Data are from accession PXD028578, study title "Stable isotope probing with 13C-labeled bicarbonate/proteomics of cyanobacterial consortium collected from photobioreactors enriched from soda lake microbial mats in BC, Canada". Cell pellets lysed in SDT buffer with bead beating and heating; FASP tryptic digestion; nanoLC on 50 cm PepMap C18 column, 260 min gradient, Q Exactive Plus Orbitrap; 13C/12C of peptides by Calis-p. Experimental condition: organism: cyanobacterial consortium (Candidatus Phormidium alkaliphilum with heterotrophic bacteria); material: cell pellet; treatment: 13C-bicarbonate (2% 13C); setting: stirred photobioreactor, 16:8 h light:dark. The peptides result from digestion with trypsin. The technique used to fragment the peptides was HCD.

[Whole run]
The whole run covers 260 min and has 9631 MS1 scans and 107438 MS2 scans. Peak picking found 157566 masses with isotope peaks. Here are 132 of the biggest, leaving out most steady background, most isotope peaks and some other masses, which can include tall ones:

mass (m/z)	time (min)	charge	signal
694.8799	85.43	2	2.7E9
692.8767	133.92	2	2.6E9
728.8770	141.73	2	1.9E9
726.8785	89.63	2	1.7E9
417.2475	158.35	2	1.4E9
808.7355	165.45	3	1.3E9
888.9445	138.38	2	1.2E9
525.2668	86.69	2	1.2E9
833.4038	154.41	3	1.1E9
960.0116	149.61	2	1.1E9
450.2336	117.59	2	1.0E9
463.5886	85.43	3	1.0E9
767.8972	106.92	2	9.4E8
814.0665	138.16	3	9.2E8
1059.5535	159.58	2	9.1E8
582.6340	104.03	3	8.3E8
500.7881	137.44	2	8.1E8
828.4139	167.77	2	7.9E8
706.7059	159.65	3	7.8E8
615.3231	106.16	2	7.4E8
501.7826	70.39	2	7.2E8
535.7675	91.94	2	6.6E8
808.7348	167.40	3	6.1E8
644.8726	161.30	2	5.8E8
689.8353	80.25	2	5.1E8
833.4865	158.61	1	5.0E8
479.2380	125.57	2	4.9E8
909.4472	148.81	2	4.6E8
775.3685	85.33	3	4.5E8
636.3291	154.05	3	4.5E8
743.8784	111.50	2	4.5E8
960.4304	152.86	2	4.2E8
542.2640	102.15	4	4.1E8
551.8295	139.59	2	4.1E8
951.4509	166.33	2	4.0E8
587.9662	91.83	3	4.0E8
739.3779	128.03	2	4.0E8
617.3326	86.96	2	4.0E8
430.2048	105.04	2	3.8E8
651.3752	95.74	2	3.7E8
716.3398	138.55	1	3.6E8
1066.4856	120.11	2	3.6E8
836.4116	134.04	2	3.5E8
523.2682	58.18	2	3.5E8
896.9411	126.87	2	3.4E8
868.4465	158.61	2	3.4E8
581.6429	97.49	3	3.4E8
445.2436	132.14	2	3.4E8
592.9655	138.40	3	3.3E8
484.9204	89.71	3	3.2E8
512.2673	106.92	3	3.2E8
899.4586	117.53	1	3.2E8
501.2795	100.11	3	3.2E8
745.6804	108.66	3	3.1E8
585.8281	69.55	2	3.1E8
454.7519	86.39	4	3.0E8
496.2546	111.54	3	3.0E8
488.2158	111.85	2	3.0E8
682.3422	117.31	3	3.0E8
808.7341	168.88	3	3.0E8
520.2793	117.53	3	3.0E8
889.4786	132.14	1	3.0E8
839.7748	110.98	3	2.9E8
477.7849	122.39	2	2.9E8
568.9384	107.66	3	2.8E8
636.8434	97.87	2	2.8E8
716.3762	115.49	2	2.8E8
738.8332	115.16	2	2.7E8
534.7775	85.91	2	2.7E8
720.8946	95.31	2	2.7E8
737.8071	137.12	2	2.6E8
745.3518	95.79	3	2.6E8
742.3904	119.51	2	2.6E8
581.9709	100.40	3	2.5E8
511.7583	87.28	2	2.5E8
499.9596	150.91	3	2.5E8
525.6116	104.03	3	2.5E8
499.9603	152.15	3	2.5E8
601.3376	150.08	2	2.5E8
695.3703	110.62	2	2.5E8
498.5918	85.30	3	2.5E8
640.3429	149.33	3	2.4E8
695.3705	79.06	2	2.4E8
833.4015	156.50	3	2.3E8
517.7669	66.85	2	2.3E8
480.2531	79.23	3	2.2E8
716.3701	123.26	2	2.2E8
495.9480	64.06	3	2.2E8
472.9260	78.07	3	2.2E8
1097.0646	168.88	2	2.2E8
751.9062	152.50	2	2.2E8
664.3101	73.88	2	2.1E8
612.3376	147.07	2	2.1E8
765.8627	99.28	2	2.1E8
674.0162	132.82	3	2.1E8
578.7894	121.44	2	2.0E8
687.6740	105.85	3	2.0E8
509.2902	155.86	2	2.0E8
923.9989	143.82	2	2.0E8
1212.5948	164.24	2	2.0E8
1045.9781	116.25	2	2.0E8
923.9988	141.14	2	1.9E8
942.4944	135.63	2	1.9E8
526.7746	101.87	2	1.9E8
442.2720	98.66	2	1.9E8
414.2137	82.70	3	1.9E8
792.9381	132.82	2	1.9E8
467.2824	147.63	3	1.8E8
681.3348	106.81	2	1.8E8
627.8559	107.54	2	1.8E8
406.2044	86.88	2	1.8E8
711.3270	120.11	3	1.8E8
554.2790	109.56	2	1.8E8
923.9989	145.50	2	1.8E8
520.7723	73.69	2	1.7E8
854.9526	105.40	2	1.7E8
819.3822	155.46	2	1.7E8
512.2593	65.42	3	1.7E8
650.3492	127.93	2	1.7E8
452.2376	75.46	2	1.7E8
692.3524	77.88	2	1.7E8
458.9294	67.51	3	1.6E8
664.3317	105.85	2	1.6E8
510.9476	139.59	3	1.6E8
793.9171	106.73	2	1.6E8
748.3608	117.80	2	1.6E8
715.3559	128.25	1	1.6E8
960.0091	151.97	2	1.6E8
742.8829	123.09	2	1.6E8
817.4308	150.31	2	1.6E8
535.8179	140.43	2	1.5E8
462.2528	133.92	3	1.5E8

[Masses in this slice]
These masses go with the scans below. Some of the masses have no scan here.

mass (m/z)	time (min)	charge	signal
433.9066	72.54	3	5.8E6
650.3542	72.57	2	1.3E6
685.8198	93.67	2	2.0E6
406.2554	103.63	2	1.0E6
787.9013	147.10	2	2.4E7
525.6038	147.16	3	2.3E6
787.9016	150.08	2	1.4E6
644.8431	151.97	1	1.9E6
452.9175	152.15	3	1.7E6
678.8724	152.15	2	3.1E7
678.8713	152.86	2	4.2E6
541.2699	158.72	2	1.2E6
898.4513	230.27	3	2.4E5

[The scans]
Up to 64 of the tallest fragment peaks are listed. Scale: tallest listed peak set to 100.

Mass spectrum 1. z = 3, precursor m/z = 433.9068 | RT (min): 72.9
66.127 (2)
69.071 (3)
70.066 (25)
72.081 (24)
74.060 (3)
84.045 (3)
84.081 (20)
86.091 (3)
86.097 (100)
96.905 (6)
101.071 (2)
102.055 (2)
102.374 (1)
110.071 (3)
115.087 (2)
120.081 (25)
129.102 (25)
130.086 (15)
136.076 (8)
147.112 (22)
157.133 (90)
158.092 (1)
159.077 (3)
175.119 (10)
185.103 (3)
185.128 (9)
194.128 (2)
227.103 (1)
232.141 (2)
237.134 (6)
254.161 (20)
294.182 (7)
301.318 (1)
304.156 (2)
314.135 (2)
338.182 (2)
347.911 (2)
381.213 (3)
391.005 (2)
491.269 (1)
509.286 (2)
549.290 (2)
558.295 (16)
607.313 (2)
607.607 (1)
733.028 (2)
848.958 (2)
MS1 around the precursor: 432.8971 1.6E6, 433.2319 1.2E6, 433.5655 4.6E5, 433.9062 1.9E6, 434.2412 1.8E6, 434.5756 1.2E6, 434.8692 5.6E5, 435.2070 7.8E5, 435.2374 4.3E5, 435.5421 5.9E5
Suggested sequence: AIPRPGTPESFK, probability 90%
Ions assigned: 86.097 imm. L/I, 157.133 a2+, 129.102 y1-H2O+, 120.081 imm. F, 70.066 imm. P, 147.112 y1+, 84.081 imm. K-NH3, 254.161 internal PR, 558.295 y10++, 130.086 y1-NH3+, 185.128 b2+, 294.182 y2+, 74.060 y1++, 381.213 y3+, 84.045 imm. E-H2O, 159.077 internal GT, 304.156 y5++, 549.290 y10-H2O++, 509.286 internal PRPGT, 607.313 y5+, 314.135 internal PES, 102.055 imm. E, 227.103 internal PE

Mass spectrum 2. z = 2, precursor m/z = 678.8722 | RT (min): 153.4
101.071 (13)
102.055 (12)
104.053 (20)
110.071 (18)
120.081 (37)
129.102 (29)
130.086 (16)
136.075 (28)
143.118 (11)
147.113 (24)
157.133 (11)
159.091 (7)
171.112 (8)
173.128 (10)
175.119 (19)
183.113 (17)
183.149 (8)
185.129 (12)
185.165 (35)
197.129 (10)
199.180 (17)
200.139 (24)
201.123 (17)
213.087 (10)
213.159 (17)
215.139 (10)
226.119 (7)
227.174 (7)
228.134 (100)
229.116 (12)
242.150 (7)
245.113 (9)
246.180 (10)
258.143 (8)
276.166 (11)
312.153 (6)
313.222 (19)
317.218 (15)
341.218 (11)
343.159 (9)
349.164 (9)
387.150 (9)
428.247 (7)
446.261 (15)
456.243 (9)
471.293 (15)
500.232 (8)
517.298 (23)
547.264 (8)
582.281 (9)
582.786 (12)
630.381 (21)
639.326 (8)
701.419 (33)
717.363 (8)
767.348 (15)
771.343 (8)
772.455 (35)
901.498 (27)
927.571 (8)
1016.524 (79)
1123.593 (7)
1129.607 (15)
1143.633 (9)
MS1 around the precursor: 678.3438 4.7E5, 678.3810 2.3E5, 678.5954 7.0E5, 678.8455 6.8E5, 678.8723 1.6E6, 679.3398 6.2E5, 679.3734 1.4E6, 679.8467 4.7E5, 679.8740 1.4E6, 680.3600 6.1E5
Suggested sequence: GGLIDEAALAEAVK, probability 99%
Ions assigned: 228.134 b3+, 1016.524 y10+, 772.455 y8+, 701.419 y7+, 129.102 y1-H2O+, 901.498 y9+, 147.113 y1+, 200.139 a3+, 517.298 y5+, 630.381 y6+, 313.222 a4+, 199.180 internal LI-CO, 201.123 internal ID-CO, 130.086 y1-NH3+, 317.218 y3+, 1129.607 y11+, 446.261 y4+, 229.116 internal ID, 185.129 internal AL, 102.055 imm. E, 143.118 internal GL-CO, 341.218 b4+, 157.133 internal AL-CO, 246.180 y2+, 456.243 b5+, 387.150 internal DEAA, 171.112 internal GL, 428.247 y4-H2O+, 227.174 internal LI

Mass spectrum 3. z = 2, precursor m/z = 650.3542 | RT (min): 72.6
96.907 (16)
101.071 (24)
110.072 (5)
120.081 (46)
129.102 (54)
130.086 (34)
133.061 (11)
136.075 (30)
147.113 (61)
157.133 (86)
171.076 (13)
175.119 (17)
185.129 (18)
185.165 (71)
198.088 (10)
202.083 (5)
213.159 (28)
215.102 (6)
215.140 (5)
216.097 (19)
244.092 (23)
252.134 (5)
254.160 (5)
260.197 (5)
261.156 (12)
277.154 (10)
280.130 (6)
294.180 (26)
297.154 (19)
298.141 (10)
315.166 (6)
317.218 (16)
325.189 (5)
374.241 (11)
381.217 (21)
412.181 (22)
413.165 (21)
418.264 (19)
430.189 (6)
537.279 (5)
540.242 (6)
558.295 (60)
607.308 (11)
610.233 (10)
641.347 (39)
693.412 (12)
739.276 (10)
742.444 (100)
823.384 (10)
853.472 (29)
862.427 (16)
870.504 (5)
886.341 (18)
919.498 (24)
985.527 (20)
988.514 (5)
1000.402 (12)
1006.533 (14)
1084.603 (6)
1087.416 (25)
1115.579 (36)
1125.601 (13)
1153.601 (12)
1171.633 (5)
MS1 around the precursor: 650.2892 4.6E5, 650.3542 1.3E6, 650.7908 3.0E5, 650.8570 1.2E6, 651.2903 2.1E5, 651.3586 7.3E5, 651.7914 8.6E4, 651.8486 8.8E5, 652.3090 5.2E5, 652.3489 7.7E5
The same neutral mass as scan 1, in a different charge state and at about the same time. Recurring here: scan 1's b2+, y1+, y2+, y3+, y5+ and y10++.
Suggested sequence: AIPRPGTPESFK, probability 99%
Ions assigned: 157.133 a2+, 147.113 y1+, 558.295 y10++, 129.102 y1-H2O+, 120.081 imm. F, 641.347 p-H2O++, 1115.579 y10+, 130.086 y1-NH3+, 294.180 y2+, 919.498 b9+, 381.217 y3+, 185.129 b2+, 862.427 y8+, 1006.533 b10+, 1125.601 a11+, 693.412 b7+, 1153.601 b11+, 607.308 y5+, 277.154 y2-NH3+, 254.160 internal PR, 988.514 b10-H2O+

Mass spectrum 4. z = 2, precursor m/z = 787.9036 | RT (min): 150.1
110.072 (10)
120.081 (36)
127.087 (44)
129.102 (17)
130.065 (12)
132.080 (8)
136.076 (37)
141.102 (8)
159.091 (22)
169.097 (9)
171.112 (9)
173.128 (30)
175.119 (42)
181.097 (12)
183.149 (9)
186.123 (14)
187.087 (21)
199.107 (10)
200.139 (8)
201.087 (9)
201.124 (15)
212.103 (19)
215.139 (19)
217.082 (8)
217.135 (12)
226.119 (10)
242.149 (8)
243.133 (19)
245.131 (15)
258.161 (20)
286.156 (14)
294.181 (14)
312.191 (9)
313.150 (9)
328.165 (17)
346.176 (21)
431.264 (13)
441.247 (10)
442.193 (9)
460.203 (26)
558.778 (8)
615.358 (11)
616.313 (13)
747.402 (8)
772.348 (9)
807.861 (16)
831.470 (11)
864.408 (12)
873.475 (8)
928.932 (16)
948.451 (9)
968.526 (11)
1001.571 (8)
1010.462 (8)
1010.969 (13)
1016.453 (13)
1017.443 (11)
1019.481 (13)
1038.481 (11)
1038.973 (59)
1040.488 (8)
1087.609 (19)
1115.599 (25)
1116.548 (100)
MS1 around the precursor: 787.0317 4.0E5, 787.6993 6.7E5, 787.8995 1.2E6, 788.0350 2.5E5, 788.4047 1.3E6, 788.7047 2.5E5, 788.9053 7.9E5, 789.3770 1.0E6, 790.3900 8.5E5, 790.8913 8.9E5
Suggested sequence: FPTLPAANFPNTER, probability 99%
Ions assigned: 1116.548 y10+, 175.119 y1+, 120.081 imm. F, 346.176 b3+, 328.165 b3-H2O+, 245.131 b2+, 294.181 internal PTL-H2O, 286.156 y2-H2O+, 1019.481 y9+, 616.313 y5+, 217.135 a2+, 441.247 b4-H2O+, 442.193 internal PNTE, 312.191 internal PTL, 313.150 internal PNT, 948.451 y8+, 558.778 y10++

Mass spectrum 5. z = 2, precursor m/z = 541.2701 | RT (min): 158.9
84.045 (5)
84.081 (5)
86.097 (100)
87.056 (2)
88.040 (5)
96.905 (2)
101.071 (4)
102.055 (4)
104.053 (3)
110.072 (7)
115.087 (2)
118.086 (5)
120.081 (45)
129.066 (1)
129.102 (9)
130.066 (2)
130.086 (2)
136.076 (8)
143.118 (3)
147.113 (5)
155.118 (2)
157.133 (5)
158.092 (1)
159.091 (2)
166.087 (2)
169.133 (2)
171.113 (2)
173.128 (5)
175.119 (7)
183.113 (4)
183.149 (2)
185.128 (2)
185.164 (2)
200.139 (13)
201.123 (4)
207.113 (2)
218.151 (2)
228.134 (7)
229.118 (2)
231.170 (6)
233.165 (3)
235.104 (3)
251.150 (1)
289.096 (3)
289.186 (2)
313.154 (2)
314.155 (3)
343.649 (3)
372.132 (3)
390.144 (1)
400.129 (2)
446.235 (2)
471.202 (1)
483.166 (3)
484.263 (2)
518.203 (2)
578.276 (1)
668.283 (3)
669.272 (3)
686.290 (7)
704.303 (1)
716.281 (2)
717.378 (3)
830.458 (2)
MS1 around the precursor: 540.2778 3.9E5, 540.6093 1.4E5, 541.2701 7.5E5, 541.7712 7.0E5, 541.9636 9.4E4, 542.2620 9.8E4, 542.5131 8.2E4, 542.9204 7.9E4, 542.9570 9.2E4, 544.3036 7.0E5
Suggested sequence: QC[Carbamidomethyl]QTVSFIV, probability 60%
Ions assigned: 86.097 imm. L/I, 120.081 imm. F, 686.290 b6-H2O+, 231.170 y2+, 173.128 internal TV-CO, 84.045 imm. Q-NH3, 118.086 y1+, 183.113 internal TV-H2O, 201.123 internal TV, 101.071 a1+, 289.096 b2+, 372.132 internal C[Carbamidomethyl]QT-H2O, 400.129 b3-NH3+, 518.203 b4+, 704.303 b6+, 390.144 internal C[Carbamidomethyl]QT

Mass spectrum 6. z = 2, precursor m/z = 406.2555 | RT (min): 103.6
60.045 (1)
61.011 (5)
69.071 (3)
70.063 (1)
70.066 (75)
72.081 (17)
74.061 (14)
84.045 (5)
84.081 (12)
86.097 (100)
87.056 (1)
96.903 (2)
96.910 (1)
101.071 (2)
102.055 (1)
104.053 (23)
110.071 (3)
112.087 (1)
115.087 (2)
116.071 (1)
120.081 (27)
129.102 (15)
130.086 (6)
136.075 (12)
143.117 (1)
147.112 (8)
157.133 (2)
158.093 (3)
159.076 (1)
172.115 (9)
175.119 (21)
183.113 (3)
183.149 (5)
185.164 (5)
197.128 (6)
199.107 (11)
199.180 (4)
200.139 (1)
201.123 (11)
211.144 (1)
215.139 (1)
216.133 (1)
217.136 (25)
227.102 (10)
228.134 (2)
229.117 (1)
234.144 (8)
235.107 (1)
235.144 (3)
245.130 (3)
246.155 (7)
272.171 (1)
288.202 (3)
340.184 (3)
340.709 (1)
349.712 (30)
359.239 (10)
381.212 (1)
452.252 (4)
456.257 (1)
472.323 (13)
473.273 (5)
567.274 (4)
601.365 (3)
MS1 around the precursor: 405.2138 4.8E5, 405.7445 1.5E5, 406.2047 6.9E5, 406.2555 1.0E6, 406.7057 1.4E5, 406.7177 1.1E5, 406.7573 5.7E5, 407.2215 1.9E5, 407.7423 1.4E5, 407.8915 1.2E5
Suggested sequence: PLELAIR, probability 50%
Ions assigned: 86.097 imm. L/I, 70.066 imm. P, 175.119 y1+, 472.323 y4+, 359.239 y3+, 183.149 a2+, 84.045 imm. E-H2O, 158.093 y1-NH3+, 288.202 y2+, 601.365 y5+, 340.184 b3+, 102.055 imm. E, 211.144 b2+, 112.087 imm. R-NH3

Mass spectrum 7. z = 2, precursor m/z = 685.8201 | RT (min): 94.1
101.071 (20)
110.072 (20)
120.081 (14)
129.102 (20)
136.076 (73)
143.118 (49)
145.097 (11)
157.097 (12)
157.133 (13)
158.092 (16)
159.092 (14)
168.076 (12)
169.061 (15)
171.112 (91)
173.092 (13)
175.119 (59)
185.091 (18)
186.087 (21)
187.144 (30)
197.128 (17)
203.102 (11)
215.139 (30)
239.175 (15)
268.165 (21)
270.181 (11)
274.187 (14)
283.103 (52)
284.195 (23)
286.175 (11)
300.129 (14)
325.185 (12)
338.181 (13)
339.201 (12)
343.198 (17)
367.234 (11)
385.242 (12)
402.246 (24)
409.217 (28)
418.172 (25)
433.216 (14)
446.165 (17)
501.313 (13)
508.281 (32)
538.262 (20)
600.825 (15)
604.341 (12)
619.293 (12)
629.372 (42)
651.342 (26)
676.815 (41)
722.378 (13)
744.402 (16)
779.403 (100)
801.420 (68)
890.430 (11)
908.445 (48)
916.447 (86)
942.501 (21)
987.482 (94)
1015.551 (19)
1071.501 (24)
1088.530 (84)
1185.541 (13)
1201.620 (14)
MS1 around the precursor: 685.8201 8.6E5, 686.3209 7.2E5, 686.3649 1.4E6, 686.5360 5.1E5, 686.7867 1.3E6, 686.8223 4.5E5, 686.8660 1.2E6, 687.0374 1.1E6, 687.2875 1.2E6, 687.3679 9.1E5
Suggested sequence: QGNYEGALEAYR, probability 99%
Ions assigned: 779.403 y7+, 136.076 imm. Y, 175.119 y1+, 283.103 b3-NH3+, 908.445 y8+, 676.815 p-H2O++, 409.217 y3+, 651.342 y5+, 1071.501 y9+, 186.087 b2+, 101.071 a1+, 538.262 y4+, 446.165 b4-NH3+, 158.092 a2+, 169.061 b2-NH3+, 300.129 b3+, 338.181 y2+, 1185.541 y10+, 722.378 y6+, 168.076 b2-H2O+, 890.430 y8-H2O+

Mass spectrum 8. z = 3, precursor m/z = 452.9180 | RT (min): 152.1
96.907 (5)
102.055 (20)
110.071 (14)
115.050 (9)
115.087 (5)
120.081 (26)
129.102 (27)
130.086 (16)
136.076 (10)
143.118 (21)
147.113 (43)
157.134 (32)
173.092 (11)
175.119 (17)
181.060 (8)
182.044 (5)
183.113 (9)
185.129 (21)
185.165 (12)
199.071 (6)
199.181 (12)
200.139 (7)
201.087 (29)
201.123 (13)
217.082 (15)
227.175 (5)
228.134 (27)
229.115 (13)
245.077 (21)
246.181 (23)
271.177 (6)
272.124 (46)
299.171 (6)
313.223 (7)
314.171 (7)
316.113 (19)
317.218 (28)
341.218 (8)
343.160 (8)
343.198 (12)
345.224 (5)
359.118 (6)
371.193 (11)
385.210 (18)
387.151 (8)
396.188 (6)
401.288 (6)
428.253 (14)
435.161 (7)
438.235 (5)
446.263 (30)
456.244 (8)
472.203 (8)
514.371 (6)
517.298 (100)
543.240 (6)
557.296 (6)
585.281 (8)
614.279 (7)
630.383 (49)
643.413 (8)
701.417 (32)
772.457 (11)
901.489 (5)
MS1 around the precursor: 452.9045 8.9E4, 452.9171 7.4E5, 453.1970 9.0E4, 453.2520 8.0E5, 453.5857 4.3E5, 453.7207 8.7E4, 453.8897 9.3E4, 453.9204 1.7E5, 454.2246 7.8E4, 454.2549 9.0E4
The same neutral mass as scan 2, in a different charge state. Shared peaks include that scan's y1+, y2+, y3+, y4+, y5+, y6+, y7+ and y8+.
Suggested sequence: GGLIDEAALAEAVK, probability 99%
Ions assigned: 517.298 y5+, 630.383 y6+, 272.124 internal EAA, 147.113 y1+, 701.417 y7+, 157.134 internal AL-CO, 446.263 y4+, 201.087 internal EA, 317.218 y3+, 129.102 y1-H2O+, 228.134 b3+, 246.181 y2+, 245.077 internal DE, 185.129 internal AL, 102.055 imm. E, 316.113 internal DEA, 385.210 internal EAAL, 130.086 y1-NH3+, 217.082 internal DE-CO, 428.253 y4-H2O+, 199.181 internal LI-CO, 173.092 internal EA-CO, 371.193 internal AEAV, 772.457 y8+, 115.050 b2+, 341.218 b4+, 456.244 b5+, 387.151 internal DEAA, 200.139 a3+, 314.171 internal LAE, 313.223 a4+, 438.235 b5-H2O+, 227.175 internal LI

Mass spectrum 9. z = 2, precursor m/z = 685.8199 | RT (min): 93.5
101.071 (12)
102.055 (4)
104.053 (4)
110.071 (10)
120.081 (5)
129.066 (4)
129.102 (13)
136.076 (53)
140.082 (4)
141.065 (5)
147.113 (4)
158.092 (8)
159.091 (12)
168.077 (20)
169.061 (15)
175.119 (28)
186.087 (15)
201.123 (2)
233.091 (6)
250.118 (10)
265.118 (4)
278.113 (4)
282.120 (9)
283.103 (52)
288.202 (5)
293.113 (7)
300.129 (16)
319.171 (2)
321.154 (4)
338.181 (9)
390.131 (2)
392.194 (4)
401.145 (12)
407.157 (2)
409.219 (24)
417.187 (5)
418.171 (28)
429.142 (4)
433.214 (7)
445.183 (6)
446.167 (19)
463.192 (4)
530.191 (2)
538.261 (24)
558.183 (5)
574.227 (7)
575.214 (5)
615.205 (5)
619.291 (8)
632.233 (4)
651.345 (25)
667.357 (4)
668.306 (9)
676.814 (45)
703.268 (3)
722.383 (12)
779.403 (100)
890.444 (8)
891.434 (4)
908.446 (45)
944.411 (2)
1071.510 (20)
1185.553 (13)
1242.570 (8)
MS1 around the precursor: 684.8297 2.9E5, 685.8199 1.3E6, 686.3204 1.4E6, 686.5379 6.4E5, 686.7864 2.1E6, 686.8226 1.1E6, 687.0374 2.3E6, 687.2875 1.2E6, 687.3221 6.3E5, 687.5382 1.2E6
The same precursor as scan 7. The peaks in common include that scan's y3+, y4+, y5+, y6+, y7+, y8+, y9+ and y10+.
Suggested sequence: QGNYEGALEAYR, probability 99%
Ions assigned: 779.403 y7+, 136.076 imm. Y, 283.103 b3-NH3+, 908.446 y8+, 676.814 p-H2O++, 175.119 y1+, 651.345 y5+, 409.219 y3+, 538.261 y4+, 1071.510 y9+, 168.077 b2-H2O+, 446.167 b4-NH3+, 300.129 b3+, 186.087 b2+, 169.061 b2-NH3+, 1185.553 y10+, 722.383 y6+, 101.071 a1+, 250.118 internal NY-CO, 282.120 b3-H2O+, 338.181 y2+, 890.444 y8-H2O+, 1242.570 y11+, 158.092 a2+, 293.113 internal YE, 574.227 b5-H2O+, 445.183 b4-H2O+, 575.214 b5-NH3+, 463.192 b4+, 102.055 imm. E, 278.113 internal NY, 392.194 y3-NH3+, 129.066 internal GA, 265.118 internal YE-CO, 632.233 b6-NH3+, 321.154 y2-NH3+, 703.268 b7-NH3+, 944.411 b9-H2O+, 407.157 internal NYE

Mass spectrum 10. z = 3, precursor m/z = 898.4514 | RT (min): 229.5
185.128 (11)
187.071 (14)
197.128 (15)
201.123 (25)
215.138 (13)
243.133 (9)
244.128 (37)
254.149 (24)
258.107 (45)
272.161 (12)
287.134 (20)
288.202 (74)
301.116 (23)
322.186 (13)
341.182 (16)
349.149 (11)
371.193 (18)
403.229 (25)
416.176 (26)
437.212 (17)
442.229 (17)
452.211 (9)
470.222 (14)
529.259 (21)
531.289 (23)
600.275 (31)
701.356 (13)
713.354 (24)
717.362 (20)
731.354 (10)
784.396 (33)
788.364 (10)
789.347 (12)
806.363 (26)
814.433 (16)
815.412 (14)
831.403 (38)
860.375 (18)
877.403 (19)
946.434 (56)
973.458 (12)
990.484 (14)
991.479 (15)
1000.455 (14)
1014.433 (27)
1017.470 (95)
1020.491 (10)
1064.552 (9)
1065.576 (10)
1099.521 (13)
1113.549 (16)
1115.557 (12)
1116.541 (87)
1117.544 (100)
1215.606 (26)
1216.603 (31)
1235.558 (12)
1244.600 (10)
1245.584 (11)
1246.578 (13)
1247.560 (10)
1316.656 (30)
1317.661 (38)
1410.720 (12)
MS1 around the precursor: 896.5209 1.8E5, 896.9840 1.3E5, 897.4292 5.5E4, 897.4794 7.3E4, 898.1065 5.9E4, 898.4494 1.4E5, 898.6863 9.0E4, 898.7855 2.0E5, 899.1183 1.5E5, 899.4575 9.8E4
Suggested sequence: unassigned

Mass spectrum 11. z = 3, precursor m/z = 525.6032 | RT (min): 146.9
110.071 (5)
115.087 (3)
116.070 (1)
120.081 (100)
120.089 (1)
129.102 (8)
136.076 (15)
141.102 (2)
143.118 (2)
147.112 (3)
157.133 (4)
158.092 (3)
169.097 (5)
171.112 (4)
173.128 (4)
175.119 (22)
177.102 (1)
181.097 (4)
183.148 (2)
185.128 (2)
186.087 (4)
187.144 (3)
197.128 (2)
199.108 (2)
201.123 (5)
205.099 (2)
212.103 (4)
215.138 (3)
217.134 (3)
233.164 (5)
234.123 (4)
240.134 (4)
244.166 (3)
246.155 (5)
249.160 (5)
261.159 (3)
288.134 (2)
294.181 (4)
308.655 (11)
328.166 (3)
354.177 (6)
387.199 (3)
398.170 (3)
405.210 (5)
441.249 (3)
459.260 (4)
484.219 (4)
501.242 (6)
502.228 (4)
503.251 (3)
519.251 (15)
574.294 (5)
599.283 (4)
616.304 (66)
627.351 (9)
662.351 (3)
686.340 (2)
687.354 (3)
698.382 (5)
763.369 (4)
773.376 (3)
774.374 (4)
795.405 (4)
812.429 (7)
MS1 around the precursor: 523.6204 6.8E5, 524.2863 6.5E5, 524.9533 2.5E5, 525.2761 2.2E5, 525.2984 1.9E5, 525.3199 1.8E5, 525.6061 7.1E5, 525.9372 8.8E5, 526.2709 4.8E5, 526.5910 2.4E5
Suggested sequence: FPTLPAANFPNTER, probability 99%
Ions assigned: 120.081 imm. F, 616.304 y5+, 175.119 y1+, 519.251 y4+, 308.655 y5++, 627.351 b6+, 812.429 b8+, 501.242 y4-H2O+, 354.177 internal PAAN, 405.210 y3+, 169.097 internal PA, 698.382 b7+, 459.260 b4+, 240.134 internal PAA, 212.103 internal PN, 763.369 y6+, 502.228 y4-NH3+, 186.087 internal AN, 181.097 internal PT-H2O, 795.405 b8-NH3+, 599.283 y5-NH3+, 171.112 internal PT-CO, 158.092 y1-NH3+, 387.199 y3-H2O+, 187.144 internal TL-CO, 328.166 b3-H2O+, 215.138 internal TL, 217.134 a2+, 441.249 b4-H2O+, 141.102 internal PA-CO, 197.128 internal TL-H2O, 199.108 internal PT

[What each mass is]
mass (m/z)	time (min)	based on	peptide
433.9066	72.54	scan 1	AIPRPGTPESFK
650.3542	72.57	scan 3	AIPRPGTPESFK
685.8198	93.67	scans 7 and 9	QGNYEGALEAYR
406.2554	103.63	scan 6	PLELAIR (only a guess)
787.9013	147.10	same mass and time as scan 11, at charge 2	FPTLPAANFPNTER
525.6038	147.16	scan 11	FPTLPAANFPNTER
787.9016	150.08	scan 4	FPTLPAANFPNTER
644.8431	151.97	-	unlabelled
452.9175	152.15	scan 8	GGLIDEAALAEAVK
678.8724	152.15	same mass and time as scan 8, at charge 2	GGLIDEAALAEAVK
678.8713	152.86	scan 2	GGLIDEAALAEAVK
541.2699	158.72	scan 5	QC[Carbamidomethyl]QTVSFIV (uncertain)
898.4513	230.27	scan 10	unlabelled